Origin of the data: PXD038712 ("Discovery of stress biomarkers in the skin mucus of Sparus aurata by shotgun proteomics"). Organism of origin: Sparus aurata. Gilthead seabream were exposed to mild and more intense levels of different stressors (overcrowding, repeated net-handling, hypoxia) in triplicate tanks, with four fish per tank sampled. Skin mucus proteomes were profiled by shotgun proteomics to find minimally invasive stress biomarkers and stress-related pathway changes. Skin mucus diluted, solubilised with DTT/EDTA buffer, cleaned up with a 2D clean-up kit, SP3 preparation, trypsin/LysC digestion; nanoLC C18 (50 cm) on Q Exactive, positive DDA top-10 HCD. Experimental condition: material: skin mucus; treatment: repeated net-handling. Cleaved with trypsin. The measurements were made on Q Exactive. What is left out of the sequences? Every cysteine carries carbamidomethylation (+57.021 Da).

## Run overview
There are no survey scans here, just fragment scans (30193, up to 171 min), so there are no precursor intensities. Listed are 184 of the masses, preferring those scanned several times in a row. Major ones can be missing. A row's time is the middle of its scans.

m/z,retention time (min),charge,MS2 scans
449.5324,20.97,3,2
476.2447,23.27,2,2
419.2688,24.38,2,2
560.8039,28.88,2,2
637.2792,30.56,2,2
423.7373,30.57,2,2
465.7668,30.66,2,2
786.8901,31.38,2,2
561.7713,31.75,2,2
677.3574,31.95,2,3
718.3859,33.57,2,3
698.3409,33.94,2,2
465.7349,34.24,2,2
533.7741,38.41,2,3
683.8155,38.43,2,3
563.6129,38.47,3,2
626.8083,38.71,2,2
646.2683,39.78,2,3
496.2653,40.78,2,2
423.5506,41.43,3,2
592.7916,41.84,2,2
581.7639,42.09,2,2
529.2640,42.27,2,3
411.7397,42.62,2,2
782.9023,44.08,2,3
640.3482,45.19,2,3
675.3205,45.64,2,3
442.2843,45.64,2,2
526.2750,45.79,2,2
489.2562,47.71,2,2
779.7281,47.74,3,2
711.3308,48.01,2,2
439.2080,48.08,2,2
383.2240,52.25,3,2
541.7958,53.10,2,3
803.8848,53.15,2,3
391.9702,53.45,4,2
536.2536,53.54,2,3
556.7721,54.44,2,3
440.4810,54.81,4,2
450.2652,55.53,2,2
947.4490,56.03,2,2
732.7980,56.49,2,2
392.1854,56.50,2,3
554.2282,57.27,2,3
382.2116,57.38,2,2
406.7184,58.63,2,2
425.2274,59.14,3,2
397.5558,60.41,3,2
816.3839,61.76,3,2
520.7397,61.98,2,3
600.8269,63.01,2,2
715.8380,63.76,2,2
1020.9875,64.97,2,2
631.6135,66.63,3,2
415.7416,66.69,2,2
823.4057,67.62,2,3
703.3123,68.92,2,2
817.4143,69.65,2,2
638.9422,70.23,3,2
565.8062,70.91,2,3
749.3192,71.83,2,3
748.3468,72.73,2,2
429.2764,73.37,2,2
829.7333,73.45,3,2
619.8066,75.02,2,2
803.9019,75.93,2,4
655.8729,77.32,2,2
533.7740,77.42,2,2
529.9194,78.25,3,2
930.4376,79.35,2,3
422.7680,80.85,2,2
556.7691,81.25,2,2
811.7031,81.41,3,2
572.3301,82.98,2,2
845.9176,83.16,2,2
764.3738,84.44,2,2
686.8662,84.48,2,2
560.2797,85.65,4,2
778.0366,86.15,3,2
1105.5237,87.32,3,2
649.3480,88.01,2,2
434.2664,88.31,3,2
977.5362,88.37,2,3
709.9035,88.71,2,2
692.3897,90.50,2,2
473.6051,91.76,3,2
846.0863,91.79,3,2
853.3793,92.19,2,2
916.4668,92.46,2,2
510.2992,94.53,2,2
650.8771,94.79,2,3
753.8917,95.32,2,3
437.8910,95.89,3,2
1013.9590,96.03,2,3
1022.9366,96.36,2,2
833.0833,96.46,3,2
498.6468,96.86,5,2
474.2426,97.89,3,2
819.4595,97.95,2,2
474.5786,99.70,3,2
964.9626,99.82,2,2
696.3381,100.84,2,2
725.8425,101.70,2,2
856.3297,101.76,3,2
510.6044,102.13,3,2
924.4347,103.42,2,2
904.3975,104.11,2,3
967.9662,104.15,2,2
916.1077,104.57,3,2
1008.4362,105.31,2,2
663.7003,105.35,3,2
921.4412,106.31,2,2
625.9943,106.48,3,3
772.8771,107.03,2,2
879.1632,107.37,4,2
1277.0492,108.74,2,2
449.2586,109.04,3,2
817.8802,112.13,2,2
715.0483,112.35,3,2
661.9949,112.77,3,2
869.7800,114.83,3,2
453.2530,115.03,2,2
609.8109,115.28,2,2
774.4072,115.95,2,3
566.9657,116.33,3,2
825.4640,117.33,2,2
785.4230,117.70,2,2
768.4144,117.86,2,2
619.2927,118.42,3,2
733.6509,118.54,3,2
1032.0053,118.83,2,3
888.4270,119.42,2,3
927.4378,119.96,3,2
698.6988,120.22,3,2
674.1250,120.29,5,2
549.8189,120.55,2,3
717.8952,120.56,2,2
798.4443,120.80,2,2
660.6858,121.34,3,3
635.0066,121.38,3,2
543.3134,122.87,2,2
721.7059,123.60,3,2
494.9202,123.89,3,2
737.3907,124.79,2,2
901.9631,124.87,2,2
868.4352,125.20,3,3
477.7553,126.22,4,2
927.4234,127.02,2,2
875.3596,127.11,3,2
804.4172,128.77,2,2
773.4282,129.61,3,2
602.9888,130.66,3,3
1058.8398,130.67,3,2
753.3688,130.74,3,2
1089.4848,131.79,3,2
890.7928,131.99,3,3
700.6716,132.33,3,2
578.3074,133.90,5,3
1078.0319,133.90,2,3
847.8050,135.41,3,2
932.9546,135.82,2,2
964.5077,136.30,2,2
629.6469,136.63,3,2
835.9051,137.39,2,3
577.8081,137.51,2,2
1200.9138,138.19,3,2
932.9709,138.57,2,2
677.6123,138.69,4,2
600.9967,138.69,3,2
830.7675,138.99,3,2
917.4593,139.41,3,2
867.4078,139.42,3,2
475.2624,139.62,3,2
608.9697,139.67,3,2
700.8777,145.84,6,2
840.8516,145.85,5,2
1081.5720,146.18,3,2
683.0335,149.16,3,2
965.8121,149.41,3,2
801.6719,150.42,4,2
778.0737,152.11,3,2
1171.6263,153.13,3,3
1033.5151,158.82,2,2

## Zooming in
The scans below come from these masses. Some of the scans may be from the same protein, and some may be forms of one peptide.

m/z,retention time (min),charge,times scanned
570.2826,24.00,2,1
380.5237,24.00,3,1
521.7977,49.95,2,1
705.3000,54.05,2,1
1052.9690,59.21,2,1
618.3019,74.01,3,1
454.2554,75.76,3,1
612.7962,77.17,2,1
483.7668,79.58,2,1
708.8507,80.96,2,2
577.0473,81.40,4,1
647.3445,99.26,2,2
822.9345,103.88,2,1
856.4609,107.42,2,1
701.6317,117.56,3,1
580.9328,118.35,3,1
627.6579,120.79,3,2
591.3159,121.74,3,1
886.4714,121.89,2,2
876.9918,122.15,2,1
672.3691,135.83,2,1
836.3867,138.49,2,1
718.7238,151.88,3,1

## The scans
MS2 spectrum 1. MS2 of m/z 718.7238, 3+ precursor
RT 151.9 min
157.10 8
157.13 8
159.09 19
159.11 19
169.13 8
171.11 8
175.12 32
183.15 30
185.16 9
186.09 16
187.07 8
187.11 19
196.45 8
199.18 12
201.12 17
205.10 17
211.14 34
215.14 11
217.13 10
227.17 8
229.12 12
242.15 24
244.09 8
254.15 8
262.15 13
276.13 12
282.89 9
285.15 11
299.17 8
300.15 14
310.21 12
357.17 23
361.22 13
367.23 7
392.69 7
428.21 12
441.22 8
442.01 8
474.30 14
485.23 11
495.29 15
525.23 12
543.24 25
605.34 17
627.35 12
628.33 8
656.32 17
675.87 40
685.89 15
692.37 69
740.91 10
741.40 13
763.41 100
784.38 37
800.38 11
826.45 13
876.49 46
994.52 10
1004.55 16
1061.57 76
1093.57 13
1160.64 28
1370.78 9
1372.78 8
Shortlist: {"ADIQDLQPLVGQLASMLVSR": 0.99}
Protein: Nucleolar protein 11 (NOL11, A0A671UDZ2)
Peak identities: y1 175.12; y2 262.15; y3 361.22; y4 474.30; y5 605.34; y6 692.37; y7 763.41; y8 876.49; y9 1004.55; y10 1061.57; y11 1160.64; y13 1370.78; y13(2+) 685.89; b2 187.07; b3 300.15; b4 428.21; b5 543.24; b6 656.32; b7 784.38; b9 994.52; y14-H2O(2+) 740.91; b5-H2O 525.23; internal-VG 157.10; internal-VS-CO 159.11; internal-PL-CO 183.15; internal-GQ 186.09; internal-VS 187.11; internal-DI-CO 201.12; internal-PL 211.14; internal-DI 229.12; internal-IQ 242.15; internal-QD 244.09; internal-VGQ 285.15; internal-GQL 299.17; internal-PLV 310.21; internal-DIQ 357.17; internal-PLVG 367.23; internal-QDLQ 485.23; internal-PLVGQ 495.29

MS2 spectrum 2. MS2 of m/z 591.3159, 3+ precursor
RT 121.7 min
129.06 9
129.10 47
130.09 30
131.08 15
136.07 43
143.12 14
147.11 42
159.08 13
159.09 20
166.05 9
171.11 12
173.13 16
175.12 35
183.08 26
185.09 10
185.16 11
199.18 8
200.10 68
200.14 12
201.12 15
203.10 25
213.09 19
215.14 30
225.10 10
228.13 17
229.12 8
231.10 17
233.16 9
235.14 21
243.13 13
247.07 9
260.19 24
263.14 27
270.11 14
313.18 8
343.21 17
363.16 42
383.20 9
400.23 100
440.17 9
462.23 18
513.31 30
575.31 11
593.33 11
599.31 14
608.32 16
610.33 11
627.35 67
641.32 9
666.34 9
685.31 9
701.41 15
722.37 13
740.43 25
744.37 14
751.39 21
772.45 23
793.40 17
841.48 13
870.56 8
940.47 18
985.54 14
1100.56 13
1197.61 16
Shortlist: {"AQYVLPDGSTLNIGPAR": 0.99}
Protein: Actin related protein 1B (ACTR1A, A0A671VYM3)
Peak identities: y1 175.12; y3 343.21; y4 400.23; y5 513.31; y6 627.35; y7 740.43; y8 841.48; y10 985.54; y11 1100.56; y12 1197.61; y12(2+) 599.31; b2 200.10; b3 363.16; b4 462.23; b5 575.31; y4-NH3 383.20; y6-NH3 610.33; b2-NH3 183.08; internal-IG-CO 143.12; internal-IG 171.11; internal-PD-CO 185.09; internal-LN-CO 200.14; internal-PD 213.09; internal-TL 215.14; internal-LN 228.13; internal-YV-CO 235.14; internal-YV 263.14; internal-PDG 270.11; imm Y 136.07

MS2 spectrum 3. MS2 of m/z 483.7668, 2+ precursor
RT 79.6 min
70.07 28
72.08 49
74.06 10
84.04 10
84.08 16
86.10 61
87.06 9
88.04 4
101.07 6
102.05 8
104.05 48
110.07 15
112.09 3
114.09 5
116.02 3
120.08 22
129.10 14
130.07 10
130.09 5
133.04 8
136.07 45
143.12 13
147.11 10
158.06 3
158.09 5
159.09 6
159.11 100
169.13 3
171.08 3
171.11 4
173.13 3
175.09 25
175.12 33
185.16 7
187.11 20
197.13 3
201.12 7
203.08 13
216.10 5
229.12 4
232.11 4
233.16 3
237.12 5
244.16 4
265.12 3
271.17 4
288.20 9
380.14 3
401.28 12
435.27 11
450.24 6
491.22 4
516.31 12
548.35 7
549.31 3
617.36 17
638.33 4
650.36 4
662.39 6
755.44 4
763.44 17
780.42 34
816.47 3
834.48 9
Shortlist: {"SVYTDLIR": 0.99}
Protein: Signal recognition particle subunit SRP72 (SRP72, A0A671UWD8)
Peak identities: y1 175.12; y2 288.20; y3 401.28; y4 516.31; y5 617.36; y6 780.42; b2 187.11; y1-NH3 158.09; y2-NH3 271.17; a2 159.11; internal-DL-CO 201.12; internal-DL 229.12; internal-YT-CO 237.12; internal-YT 265.12; internal-YTD 380.14; imm V 72.08; imm T 74.06; imm L/I 86.10; imm D 88.04; imm R-NH3 112.09; imm Y 136.07

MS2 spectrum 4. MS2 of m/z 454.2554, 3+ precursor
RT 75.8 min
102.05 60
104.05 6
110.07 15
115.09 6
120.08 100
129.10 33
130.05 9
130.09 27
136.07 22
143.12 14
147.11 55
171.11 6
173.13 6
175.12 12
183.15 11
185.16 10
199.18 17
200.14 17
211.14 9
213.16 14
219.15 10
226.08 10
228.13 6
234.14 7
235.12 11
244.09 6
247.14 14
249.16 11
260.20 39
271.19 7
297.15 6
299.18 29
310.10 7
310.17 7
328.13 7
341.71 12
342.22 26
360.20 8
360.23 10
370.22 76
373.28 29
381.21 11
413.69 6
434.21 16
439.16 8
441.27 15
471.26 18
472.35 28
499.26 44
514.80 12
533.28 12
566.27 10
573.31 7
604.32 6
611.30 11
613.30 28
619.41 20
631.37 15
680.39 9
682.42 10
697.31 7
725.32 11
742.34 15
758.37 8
Shortlist: {"RAAAENEFVLLK": 0.90}
Protein: Keratin 4 (LOC115583917, A0A671XAX9) (or a close relative)
Peak identities: y1 147.11; y2 260.20; y3 373.28; y4 472.35; y5 619.41; b3 299.18; b4 370.22; b5 499.26; b6 613.30; b7 742.34; y1-H2O 129.10; y1-NH3 130.09; b7-NH3 725.32; a3 271.19; a4 342.22; a5 471.26; internal-VL-CO 185.16; internal-VL 213.16; internal-FV-CO 219.15; internal-EN-H2O 226.08; internal-EN 244.09; internal-FV 247.14; internal-FVL 360.23; imm E 102.05; imm F 120.08

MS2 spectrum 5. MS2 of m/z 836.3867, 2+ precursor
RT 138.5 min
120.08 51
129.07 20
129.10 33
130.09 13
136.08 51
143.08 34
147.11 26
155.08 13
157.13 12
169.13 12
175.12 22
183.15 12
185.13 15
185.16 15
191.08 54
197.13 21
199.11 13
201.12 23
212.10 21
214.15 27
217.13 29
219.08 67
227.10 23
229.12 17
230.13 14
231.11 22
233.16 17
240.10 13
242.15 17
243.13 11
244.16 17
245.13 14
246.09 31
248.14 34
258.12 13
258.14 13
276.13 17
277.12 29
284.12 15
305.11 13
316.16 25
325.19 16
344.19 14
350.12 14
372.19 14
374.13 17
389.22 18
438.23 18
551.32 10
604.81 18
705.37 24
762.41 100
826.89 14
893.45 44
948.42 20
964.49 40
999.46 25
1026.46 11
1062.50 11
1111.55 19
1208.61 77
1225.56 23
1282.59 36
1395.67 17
Shortlist: {"SMMNPFAMPNLYQK": 0.99}
Protein: Stress-induced-phosphoprotein 1 (STIP1, A0A671U2K8)
Peak identities: y1 147.11; y3 438.23; y4 551.32; y6 762.41; y7 893.45; y8 964.49; y9 1111.55; y10 1208.61; y10(2+) 604.81; b2 219.08; b3 350.12; y1-H2O 129.10; y1-NH3 130.09; y2-NH3 258.14; a2 191.08; internal-PFA 316.16; internal-PNL 325.19; imm F 120.08; imm Y 136.08
Apparently also in the isolation window: QFLGPEYMGAMASLR, 2+, precursor 835.90. Ions: y1 175.12; b2 276.13; b3 389.22; y7 705.37; y9 999.46; y11 1225.56; y12 1282.59; y13 1395.67

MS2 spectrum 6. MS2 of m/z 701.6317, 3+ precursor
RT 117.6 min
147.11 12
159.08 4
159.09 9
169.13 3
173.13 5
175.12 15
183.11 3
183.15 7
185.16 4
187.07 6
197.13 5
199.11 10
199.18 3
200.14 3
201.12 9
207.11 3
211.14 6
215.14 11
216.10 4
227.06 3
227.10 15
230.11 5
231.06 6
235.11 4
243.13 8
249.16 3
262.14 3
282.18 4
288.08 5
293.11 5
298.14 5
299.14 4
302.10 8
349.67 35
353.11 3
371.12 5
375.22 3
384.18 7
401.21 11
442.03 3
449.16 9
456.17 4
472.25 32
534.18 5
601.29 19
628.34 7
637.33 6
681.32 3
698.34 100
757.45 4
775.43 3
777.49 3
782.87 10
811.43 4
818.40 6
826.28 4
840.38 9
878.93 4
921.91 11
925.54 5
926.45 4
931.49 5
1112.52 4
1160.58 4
Shortlist: {"DDGTYYEFGEDIPEAPER": 0.99}
Protein: Asparagine--tRNA ligase, cytoplasmic (NARS1, A0A671V3Q9)
Peak identities: y1 175.12; y3 401.21; y4 472.25; y5 601.29; y6 698.34; y6(2+) 349.67; y7 811.43; y8 926.45; y10 1112.52; b2 231.06; b3 288.08; y3-NH3 384.18; y6-NH3 681.32; b4-H2O 371.12; b5-H2O 534.18; b7-H2O 826.28; internal-GT 159.08; internal-IP-CO 183.15; internal-GE 187.07; internal-PE-CO 199.11; internal-IP 211.14; internal-PE 227.10; internal-YE 293.11; internal-PEA 298.14; internal-GED 302.10; internal-FGED 449.16; internal-YYE 456.17

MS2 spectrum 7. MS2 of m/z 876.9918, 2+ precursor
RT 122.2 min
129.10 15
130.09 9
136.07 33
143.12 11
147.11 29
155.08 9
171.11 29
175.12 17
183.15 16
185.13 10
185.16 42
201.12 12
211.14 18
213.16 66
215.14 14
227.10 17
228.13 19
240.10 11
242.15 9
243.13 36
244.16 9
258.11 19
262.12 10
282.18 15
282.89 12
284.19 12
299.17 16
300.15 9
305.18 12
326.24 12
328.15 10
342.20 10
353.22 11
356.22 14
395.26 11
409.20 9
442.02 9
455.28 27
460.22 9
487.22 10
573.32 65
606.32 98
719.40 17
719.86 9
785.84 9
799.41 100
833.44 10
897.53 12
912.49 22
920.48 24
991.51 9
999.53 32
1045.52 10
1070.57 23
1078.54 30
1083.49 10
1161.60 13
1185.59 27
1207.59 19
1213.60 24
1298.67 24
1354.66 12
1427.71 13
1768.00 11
Shortlist: {"IVIELDASLPEPETVK": 0.90}
Protein: Asparagine--tRNA ligase, cytoplasmic (NARS1, A0A671V3Q9)
Peak identities: y1 147.11; y5 573.32; y7 799.41; y8 912.49; y9 999.53; y10 1070.57; y11 1185.59; y12 1298.67; y13 1427.71; b2 213.16; b3 326.24; b4 455.28; y1-H2O 129.10; y1-NH3 130.09; a2 185.16; internal-LDA 300.15; internal-PET 328.15; internal-VIE 342.20; internal-IEL 356.22
Apparently also in the isolation window: VALNFESASNLPGFSAK, 2+, precursor 876.45. Ions: b2 171.11; b3 284.19; y3 305.18; y6 606.32; y7 719.40; y8 833.44; y9 920.48; y10 991.51; y11 1078.54; y12 1207.59; y13 1354.66

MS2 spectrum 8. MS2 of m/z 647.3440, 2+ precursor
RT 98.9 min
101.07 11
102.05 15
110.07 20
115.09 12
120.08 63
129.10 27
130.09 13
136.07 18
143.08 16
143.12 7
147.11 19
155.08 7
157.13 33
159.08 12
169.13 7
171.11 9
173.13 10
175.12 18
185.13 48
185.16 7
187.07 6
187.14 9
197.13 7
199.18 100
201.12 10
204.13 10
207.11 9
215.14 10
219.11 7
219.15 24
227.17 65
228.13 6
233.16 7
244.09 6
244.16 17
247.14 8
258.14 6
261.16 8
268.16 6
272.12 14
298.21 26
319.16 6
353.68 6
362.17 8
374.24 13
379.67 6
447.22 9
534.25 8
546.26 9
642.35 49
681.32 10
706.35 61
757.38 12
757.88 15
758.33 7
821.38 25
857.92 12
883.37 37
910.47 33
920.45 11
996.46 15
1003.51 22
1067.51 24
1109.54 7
Shortlist: {"ALLISDFSGADGK": 0.90}
Protein: Nardilysin b (N-arginine dibasic convertase) (NRDC, A0A671VPY5)
Peak identities: y1 147.11; y2 204.13; y3 319.16; y5 447.22; y6 534.25; y7 681.32; y9 883.37; y10 996.46; y11 1109.54; b2 185.13; b3 298.21; y1-H2O 129.10; y1-NH3 130.09; a2 157.13; internal-GAD 244.09; imm F 120.08

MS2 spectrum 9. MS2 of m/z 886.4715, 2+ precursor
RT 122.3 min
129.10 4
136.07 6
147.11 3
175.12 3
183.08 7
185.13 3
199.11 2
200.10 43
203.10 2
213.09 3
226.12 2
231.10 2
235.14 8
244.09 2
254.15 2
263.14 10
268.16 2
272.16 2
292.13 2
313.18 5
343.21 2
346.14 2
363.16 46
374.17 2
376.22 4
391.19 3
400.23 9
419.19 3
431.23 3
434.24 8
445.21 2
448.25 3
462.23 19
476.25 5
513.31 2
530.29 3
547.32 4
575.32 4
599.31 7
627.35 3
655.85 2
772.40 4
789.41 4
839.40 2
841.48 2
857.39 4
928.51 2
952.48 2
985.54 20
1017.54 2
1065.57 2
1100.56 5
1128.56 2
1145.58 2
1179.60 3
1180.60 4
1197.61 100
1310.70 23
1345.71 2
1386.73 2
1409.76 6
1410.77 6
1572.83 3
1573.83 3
Same neutral mass as scan 2, at another charge. The peaks in common include scan 2's y4, y5, y6, y8, y10, y11, y12 and y12(2+).
Shortlist: {"AQYVLPDGSTLNIGPAR": 0.99}
Protein: Actin related protein 1B (ACTR1A, A0A671VYM3)
Peak identities: y1 175.12; y3 343.21; y4 400.23; y5 513.31; y6 627.35; y8 841.48; y9 928.51; y10 985.54; y11 1100.56; y12 1197.61; y12(2+) 599.31; y13 1310.70; y13(2+) 655.85; y14 1409.76; y15 1572.83; b2 200.10; b3 363.16; b4 462.23; b5 575.32; b11 1145.58; y12-H2O 1179.60; b2-NH3 183.08; b3-NH3 346.14; b4-NH3 445.21; a4 434.24; a5 547.32; internal-PD 213.09; internal-GPA 226.12; internal-YV-CO 235.14; internal-YV 263.14; internal-IGP 268.16; internal-QY 292.13; internal-YVL 376.22; internal-QYV 391.19; imm Y 136.07; y14 iso1 1410.77; y15 iso1 1573.83

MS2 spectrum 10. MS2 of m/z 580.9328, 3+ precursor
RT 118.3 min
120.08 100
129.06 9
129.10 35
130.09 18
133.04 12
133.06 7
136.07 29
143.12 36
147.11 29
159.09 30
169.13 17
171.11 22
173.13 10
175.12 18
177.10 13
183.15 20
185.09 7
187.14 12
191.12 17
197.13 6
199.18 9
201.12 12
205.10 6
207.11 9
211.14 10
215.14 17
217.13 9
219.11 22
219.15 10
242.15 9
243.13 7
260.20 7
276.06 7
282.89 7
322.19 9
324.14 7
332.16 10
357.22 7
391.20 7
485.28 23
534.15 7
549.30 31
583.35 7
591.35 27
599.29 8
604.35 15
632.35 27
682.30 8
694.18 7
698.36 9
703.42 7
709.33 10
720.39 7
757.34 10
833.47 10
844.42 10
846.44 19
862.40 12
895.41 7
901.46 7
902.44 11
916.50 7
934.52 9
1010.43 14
Shortlist: {"DCEECITLEPSFIK": 0.99}
Protein: Stress-induced-phosphoprotein 1 (STIP1, A0A671U2K8)
Peak identities: y1 147.11; y2 260.20; y5 591.35; y6 720.39; y7 833.47; y8 934.52; b2 276.06; b4 534.15; b5 694.18; y1-H2O 129.10; y1-NH3 130.09; internal-PSF 332.16; imm F 120.08; imm C(cam) 133.04
Apparently also in the isolation window: RSIQFVDWCPTGFK, 3+, precursor 580.96. Ions: b3 357.22; b4 485.28; y5 549.30; b5 632.35; y6 709.33; b7 846.44; y7 895.41; y8 1010.43

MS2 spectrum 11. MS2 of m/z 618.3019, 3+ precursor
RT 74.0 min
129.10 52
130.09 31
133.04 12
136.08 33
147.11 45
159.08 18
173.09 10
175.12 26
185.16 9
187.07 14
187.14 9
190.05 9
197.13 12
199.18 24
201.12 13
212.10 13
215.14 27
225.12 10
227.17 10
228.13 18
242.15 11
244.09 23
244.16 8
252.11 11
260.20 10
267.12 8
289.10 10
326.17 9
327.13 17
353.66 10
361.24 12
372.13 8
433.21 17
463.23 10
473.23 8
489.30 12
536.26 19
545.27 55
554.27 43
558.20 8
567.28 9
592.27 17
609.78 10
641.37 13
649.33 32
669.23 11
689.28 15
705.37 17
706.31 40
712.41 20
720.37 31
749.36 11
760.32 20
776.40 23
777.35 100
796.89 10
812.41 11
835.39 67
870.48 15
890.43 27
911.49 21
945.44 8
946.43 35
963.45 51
Shortlist: {"KGNYENALQDACQTIK": 0.99}
Protein: Stress-induced-phosphoprotein 1 (STIP1, A0A671U2K8)
Peak identities: y1 147.11; y2 260.20; y3 361.24; y4 489.30; y5 649.33; y6 720.37; y7 835.39; y8 963.45; b4 463.23; b5 592.27; b6 706.31; b6(2+) 353.66; b7 777.35; b8 890.43; y1-H2O 129.10; y1-NH3 130.09; y8-H2O 945.44; y8-NH3 946.43; y8-H2O(2+) 473.23; b6-NH3 689.28; b7-NH3 760.32; a7 749.36; internal-DA-CO 159.08; internal-DA 187.07; internal-TI-CO 187.14; internal-TI-H2O 197.13; internal-TI 215.14; internal-LQ 242.15; internal-EN 244.09; internal-CQ 289.10; imm C(cam) 133.04; imm Y 136.08

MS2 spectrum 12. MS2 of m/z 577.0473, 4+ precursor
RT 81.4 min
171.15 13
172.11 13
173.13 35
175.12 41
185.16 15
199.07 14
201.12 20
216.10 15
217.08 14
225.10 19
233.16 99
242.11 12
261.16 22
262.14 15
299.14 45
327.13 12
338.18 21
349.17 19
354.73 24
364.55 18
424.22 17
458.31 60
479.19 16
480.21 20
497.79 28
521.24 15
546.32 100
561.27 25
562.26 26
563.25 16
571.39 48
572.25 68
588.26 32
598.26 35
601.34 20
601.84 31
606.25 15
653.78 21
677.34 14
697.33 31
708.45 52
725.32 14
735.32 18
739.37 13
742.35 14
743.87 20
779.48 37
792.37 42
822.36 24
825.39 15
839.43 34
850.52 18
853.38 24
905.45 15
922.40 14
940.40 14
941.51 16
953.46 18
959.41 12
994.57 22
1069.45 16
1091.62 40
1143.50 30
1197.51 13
Shortlist: {"QAIEHYQSEQPGSAAHLALVR": 0.90}
Protein: Signal recognition particle subunit SRP72 (SRP72, A0A671UWD8)
Peak identities: y1 175.12; y4 458.31; y5 571.39; y6 708.45; y6(2+) 354.73; y7 779.48; y8 850.52; y10 994.57; y10(2+) 497.79; y11 1091.62; y11(2+) 546.32; y11(3+) 364.55; b6 742.35; y12-H2O(2+) 601.34; y12-NH3(2+) 601.84; b4-H2O 424.22; b5-H2O 561.27; b5-NH3 562.26; b6-NH3 725.32; b7-NH3 853.38; b8-NH3 940.40; b9-NH3 1069.45; b10-NH3 1197.51; a2 172.11; internal-SE-H2O 199.07; internal-QS 216.10; internal-SE 217.08; internal-PGS 242.11; internal-PGSAAH 521.24

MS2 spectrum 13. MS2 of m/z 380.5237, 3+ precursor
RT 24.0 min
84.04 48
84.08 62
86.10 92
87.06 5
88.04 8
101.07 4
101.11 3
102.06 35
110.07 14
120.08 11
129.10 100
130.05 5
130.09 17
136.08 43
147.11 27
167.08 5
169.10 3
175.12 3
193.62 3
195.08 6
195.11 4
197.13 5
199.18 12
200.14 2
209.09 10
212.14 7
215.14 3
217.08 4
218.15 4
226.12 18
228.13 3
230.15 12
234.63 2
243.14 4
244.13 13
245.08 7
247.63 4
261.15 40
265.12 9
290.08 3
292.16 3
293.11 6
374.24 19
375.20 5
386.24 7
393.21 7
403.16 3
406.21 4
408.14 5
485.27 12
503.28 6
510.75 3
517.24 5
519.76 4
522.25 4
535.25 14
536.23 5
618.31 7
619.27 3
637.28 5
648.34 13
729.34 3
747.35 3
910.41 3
Shortlist: {"TKYEDEINK": 0.99}
Protein: Keratin 4 (LOC115583917, A0A671XAX9) (or a close relative)
Peak identities: y1 147.11; y2 261.15; y3 374.24; y4 503.28; y5 618.31; y6 747.35; y7 910.41; y8(2+) 519.76; b2 230.15; b3 393.21; b4 522.25; b5 637.28; y1-H2O 129.10; y1-NH3 130.09; y2-H2O 243.14; y2-NH3 244.13; y4-H2O 485.27; y6-H2O 729.34; y8-H2O(2+) 510.75; b2-H2O 212.14; b3-H2O 375.20; b5-H2O 619.27; internal-IN-CO 200.14; internal-ED-CO 217.08; internal-IN 228.13; internal-ED 245.08; internal-YE-CO 265.12; internal-KY 292.16; internal-YE 293.11; internal-YED 408.14; internal-KYED 536.23; imm E-H2O 84.04; imm K-NH3 84.08; imm L/I 86.10; imm N 87.06; imm D 88.04; imm K 101.11; imm E 102.06; imm Y 136.08

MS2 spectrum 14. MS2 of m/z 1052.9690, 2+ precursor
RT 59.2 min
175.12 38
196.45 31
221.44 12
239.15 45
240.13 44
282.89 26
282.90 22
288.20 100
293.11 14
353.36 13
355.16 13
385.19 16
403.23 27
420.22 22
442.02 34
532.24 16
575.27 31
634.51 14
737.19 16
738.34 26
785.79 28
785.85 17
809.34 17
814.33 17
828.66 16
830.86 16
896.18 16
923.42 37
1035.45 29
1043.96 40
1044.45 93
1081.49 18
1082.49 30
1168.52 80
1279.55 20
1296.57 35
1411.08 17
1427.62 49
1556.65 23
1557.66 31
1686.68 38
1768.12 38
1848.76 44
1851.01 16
Shortlist: {"QKYEEMQSSAGQYGDDLR": 0.99}
Protein: Keratin 4 (LOC115583917, A0A671XAX9) (or a close relative)
Peak identities: y1 175.12; y2 288.20; y3 403.23; y5 575.27; y6 738.34; y8 923.42; y10 1081.49; y11 1168.52; y12 1296.57; y13 1427.62; y14 1556.65; y16 1848.76; b3 420.22; b6 809.34; y12-NH3 1279.55; b2-H2O 239.15; b2-NH3 240.13; b4-NH3 532.24; precursor-H2O(2+) 1043.96; precursor-NH3(2+) 1044.45; internal-YE 293.11; y14 iso1 1557.66

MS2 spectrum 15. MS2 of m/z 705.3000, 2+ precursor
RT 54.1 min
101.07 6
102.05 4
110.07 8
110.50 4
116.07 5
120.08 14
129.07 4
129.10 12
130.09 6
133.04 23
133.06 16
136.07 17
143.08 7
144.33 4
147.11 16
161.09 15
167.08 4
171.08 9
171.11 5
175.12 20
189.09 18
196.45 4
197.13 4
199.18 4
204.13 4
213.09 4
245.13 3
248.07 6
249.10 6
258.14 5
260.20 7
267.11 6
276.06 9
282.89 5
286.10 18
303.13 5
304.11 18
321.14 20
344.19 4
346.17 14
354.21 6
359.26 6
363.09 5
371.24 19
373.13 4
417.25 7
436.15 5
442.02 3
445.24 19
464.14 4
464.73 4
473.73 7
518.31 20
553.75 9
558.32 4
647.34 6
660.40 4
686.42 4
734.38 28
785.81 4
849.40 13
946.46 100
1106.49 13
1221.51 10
Shortlist: {"TSDCPDSEFPVR": 0.90}
Protein: Nardilysin b (N-arginine dibasic convertase) (NRDC, A0A671VPY5)
Peak identities: y1 175.12; y3 371.24; y4 518.31; y5 647.34; y6 734.38; y7 849.40; y8 946.46; y8(2+) 473.73; y9 1106.49; y9(2+) 553.75; y10 1221.51; b2 189.09; b3 304.11; b4 464.14; y3-NH3 354.21; y8-H2O(2+) 464.73; b2-H2O 171.08; b3-H2O 286.10; a2 161.09; a4 436.15; internal-PV 197.13; internal-PD 213.09; internal-FP 245.13; internal-DC-CO 248.07; internal-DC 276.06; internal-FPV 344.19; internal-SDC 363.09; imm E 102.05; imm F 120.08; imm C(cam) 133.04

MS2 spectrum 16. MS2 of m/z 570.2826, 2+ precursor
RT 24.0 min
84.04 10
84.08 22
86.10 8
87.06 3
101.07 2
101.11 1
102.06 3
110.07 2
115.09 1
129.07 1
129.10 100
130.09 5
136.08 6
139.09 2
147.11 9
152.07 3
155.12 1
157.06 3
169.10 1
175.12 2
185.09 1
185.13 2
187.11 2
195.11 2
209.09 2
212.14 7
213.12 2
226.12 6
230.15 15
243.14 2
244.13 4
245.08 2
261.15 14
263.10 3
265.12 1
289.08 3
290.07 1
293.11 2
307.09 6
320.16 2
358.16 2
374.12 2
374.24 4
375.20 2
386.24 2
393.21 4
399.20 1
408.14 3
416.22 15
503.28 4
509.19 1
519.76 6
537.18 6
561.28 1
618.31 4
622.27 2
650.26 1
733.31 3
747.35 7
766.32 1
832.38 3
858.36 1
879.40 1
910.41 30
Same neutral mass as scan 13, at another charge and at about the same time. The peaks in common include scan 13's b3, y1, y2, y3, y4, y6, y7 and y8(2+).
Shortlist: {"TKYEDEINK": 0.99}
Protein: Keratin 4 (LOC115583917, A0A671XAX9) (or a close relative)
Peak identities: y1 147.11; y2 261.15; y3 374.24; y4 503.28; y6 747.35; y7 910.41; y8(2+) 519.76; b2 230.15; b3 393.21; b6 766.32; b7 879.40; y1-H2O 129.10; y1-NH3 130.09; y2-H2O 243.14; y2-NH3 244.13; b2-H2O 212.14; b2-NH3 213.12; b3-H2O 375.20; precursor-H2O(2+) 561.28; internal-DEI 358.16; internal-EDE 374.12; internal-YED 408.14; internal-YEDE 537.18; imm E-H2O 84.04; imm K-NH3 84.08; imm L/I 86.10; imm N 87.06; imm K 101.11; imm E 102.06; imm Y 136.08

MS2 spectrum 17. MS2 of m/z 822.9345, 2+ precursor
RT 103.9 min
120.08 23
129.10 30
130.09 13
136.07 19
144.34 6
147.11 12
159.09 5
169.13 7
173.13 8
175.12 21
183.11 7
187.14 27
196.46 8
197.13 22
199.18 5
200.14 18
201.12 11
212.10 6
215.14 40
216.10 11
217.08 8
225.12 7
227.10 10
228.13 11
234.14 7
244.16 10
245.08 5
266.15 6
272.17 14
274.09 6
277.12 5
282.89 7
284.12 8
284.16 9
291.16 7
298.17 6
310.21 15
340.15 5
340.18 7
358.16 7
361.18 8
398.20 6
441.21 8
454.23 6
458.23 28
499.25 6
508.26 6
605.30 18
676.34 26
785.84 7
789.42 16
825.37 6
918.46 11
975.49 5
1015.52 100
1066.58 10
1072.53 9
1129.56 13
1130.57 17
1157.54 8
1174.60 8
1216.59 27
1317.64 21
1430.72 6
Shortlist: {"ITITSNPEIAFPGER": 0.99}
Protein: Unc-45 myosin chaperone A (UNC45A, A0A671Y9B2)
Peak identities: y1 175.12; y3 361.18; y4 458.23; y5 605.30; y6 676.34; y7 789.42; y8 918.46; y9 1015.52; y9(2+) 508.26; y10 1129.56; y11 1216.59; y12 1317.64; y13 1430.72; b2 215.14; y4-NH3 441.21; b2-H2O 197.13; b3-H2O 310.21; a2 187.14; internal-NP 212.10; internal-PE 227.10; internal-PGE 284.12; internal-PEI 340.18; internal-NPEI 454.23; imm F 120.08; y10 iso1 1130.57

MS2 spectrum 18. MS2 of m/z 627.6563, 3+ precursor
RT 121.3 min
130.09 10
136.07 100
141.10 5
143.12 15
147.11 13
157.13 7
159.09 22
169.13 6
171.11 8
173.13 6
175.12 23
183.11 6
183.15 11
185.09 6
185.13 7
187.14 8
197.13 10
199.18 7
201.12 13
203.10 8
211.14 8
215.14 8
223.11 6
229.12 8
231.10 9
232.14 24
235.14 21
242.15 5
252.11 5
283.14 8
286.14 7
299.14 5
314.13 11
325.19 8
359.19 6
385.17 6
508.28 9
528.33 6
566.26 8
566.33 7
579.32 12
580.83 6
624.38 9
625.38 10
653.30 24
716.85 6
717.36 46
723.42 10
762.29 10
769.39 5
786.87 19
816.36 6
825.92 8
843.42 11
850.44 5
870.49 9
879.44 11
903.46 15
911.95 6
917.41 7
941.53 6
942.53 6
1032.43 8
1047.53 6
Shortlist: {"GLPLNLQIDTYSYNNR": 0.90}
Protein: Grainyhead-like transcription factor 1 (GRHL1, A0A671YQB3)
Peak identities: y1 175.12; y4 566.26; y5 653.30; y6 816.36; y7 917.41; y8 1032.43; b2 171.11; y15-H2O(2+) 903.46; a2 143.12; internal-PLN 325.19; internal-PLNLQ 566.33; imm Y 136.07

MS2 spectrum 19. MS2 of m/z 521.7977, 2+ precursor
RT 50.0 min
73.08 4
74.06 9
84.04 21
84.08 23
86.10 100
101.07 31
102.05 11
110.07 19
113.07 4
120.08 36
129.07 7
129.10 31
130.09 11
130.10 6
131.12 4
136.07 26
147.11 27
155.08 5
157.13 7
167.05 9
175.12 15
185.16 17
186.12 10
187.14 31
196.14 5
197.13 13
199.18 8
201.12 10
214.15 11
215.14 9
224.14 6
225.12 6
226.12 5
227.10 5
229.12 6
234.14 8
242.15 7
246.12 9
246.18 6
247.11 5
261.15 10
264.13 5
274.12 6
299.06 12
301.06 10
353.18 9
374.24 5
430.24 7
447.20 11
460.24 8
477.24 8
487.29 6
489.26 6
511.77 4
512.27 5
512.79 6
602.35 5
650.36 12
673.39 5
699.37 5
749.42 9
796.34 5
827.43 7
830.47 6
Shortlist: {"QLQAIDLNK": 0.99}
Protein: Signal recognition particle subunit SRP72 (SRP72, A0A671UWD8)
Peak identities: y1 147.11; y2 261.15; y3 374.24; y4 489.26; y5 602.35; y6 673.39; b2 242.15; y1-H2O 129.10; y1-NH3 130.09; b2-H2O 224.14; b2-NH3 225.12; b3-NH3 353.18; a1 101.07; a2 214.15; precursor-H2O(2+) 512.79; imm Q-NH3 84.04; imm K-NH3 84.08; imm L/I 86.10

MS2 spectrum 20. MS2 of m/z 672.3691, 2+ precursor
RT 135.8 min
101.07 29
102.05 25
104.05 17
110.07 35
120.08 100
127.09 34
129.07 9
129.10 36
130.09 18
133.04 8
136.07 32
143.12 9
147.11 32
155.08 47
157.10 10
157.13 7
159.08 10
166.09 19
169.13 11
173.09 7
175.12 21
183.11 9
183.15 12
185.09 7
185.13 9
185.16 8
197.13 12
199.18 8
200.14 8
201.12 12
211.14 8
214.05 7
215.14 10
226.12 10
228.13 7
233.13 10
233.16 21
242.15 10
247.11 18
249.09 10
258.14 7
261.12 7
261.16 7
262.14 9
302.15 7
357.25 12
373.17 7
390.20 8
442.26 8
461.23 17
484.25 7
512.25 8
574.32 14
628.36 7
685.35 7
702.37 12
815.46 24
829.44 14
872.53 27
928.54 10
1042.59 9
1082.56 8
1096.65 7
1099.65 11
Shortlist: {"GPFNLLQLAQDK": 0.99}
Protein: Grainyhead-like transcription factor 1 (GRHL1, A0A671YQB3)
Peak identities: y1 147.11; y2 262.14; y3 390.20; y4 461.23; y5 574.32; y6 702.37; y7 815.46; y8 928.54; y9 1042.59; b2 155.08; b3 302.15; y1-H2O 129.10; y1-NH3 130.09; y3-NH3 373.17; y6-NH3 685.35; b5-NH3 512.25; a2 127.09; imm Q 101.07; imm F 120.08

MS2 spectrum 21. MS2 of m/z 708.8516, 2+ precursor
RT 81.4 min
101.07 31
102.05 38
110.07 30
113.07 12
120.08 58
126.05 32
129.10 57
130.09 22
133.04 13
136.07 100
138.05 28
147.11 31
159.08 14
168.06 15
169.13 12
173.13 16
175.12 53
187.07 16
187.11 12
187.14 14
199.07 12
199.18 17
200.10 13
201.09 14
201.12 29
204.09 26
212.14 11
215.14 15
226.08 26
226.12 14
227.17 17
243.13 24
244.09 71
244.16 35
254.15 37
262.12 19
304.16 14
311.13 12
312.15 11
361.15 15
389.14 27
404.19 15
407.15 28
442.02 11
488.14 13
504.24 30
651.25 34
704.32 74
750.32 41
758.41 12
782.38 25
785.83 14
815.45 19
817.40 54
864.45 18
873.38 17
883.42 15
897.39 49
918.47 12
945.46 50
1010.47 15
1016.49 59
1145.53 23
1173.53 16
Shortlist: {"ASLEAQIAEAEER": 0.99}
Protein: Keratin 4 (LOC115583917, A0A671XAX9) (or a close relative)
Peak identities: y1 175.12; y2 304.16; y4 504.24; y6 704.32; y7 817.40; y8 945.46; y9 1016.49; y10 1145.53; b2 159.08; b3-H2O 254.15; a3 244.16; imm Q 101.07; imm E 102.05

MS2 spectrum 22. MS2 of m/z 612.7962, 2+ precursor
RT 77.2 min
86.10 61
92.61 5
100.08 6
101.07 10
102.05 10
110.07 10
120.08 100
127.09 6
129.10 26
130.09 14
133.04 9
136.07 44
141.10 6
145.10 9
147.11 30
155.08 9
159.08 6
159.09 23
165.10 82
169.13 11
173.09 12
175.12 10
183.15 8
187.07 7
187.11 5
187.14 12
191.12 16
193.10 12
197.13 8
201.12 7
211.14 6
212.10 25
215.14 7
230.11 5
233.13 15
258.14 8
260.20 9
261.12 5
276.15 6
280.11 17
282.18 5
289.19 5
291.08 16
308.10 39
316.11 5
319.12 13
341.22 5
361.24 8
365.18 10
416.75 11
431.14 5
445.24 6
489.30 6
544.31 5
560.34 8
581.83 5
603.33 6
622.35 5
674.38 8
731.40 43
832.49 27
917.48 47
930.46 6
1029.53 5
Shortlist: {"FCWGNAQTLK": 0.99}
Protein: Nardilysin b (N-arginine dibasic convertase) (NRDC, A0A671VPY5)
Peak identities: y1 147.11; y2 260.20; y3 361.24; y4 489.30; y5 560.34; y6 674.38; y7 731.40; y8 917.48; b2 308.10; y1-H2O 129.10; y1-NH3 130.09; a2 280.11; internal-TL-CO 187.14; internal-TL-H2O 197.13; internal-QT-H2O 212.10; internal-TL 215.14; internal-QT 230.11; imm L/I 86.10; imm Q 101.07; imm F 120.08; imm C(cam) 133.04; imm W 159.09

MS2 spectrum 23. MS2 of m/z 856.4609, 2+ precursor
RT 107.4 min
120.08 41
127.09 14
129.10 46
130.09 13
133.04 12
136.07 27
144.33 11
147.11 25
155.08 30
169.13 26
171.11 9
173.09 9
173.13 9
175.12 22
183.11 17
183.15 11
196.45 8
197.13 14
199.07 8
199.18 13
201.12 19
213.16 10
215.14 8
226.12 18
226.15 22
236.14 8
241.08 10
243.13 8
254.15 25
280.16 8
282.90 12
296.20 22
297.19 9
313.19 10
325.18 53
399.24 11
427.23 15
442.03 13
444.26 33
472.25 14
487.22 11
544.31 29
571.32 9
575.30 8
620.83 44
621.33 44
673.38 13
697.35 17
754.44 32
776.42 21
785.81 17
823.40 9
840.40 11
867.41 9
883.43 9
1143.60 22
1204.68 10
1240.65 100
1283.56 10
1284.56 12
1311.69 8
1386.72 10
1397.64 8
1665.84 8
Shortlist: {"GPVFAPPYEPLPSNVK": 0.90}
Protein: DNA topoisomerase I (TOP1, A0A671W4D3)
Peak identities: y1 147.11; y5 544.31; y7 754.44; y10 1143.60; y11 1240.65; y11(2+) 620.83; y12 1311.69; b2 155.08; b3 254.15; b5 472.25; y1-H2O 129.10; y1-NH3 130.09; b3-H2O 236.14; a2 127.09; a3 226.15; a5 444.26; internal-PPYE 487.22; internal-PPYEPL 697.35; imm F 120.08; imm Y 136.07; y11(2+) iso1 621.33

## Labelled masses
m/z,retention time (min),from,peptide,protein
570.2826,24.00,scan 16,TKYEDEINK,Keratin 4 (A0A671XAX9) (or a close relative)
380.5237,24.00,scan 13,TKYEDEINK,Keratin 4 (A0A671XAX9) (or a close relative)
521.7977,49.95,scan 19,QLQAIDLNK,SRP72
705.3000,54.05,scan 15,TSDCPDSEFPVR,NRDC
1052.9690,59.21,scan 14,QKYEEMQSSAGQYGDDLR,Keratin 4 (A0A671XAX9) (or a close relative)
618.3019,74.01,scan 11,KGNYENALQDACQTIK,STIP1
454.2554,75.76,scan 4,RAAAENEFVLLK,Keratin 4 (A0A671XAX9) (or a close relative)
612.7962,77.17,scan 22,FCWGNAQTLK,NRDC
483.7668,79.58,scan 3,SVYTDLIR,SRP72
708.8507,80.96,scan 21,ASLEAQIAEAEER,Keratin 4 (A0A671XAX9) (or a close relative)
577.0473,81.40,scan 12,QAIEHYQSEQPGSAAHLALVR,SRP72
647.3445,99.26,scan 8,ALLISDFSGADGK,NRDC
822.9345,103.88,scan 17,ITITSNPEIAFPGER,UNC45A
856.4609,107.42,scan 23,GPVFAPPYEPLPSNVK,TOP1
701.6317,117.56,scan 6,DDGTYYEFGEDIPEAPER,NARS1
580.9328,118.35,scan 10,DCEECITLEPSFIK,STIP1
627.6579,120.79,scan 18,GLPLNLQIDTYSYNNR,GRHL1
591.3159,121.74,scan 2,AQYVLPDGSTLNIGPAR,ACTR1A
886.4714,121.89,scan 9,AQYVLPDGSTLNIGPAR,ACTR1A
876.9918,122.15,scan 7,IVIELDASLPEPETVK,NARS1
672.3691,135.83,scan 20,GPFNLLQLAQDK,GRHL1
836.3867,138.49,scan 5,SMMNPFAMPNLYQK,STIP1
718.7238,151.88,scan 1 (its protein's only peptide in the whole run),ADIQDLQPLVGQLASMLVSR,NOL11 (rests on one peptide)

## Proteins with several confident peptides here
- Scans 3, 12 and 19: 3 peptides of Signal recognition particle subunit SRP72 (SRP72, A0A671UWD8). These scans cover residues 126-133, 298-306 and 427-447 of its 668 residues.
- Scans 4, 13, 14, 16 and 21: 4 peptides of Keratin 4 (LOC115583917, A0A671XAX9). These scans cover residues 198-218, 305-322 and 350-362 of its 484 residues.
- Scans 5, 10 and 11: 3 peptides of Stress-induced-phosphoprotein 1 (STIP1, A0A671U2K8). These scans cover residues 79-94, 151-164 and 443-456 of its 570 residues.
- Scans 6 and 7: 2 peptides of Asparagine--tRNA ligase, cytoplasmic (NARS1, A0A671V3Q9). These scans cover residues 112-127 and 419-436 of its 559 residues.
- Scans 8, 15 and 22: 3 peptides of Nardilysin b (N-arginine dibasic convertase) (NRDC, A0A671VPY5). These scans cover residues 74-86, 285-294 and 613-624 of its 1100 residues.
- Scans 18 and 20: 2 peptides of Grainyhead-like transcription factor 1 (GRHL1, A0A671YQB3). These scans cover residues 121-132 and 384-399 of its 614 residues.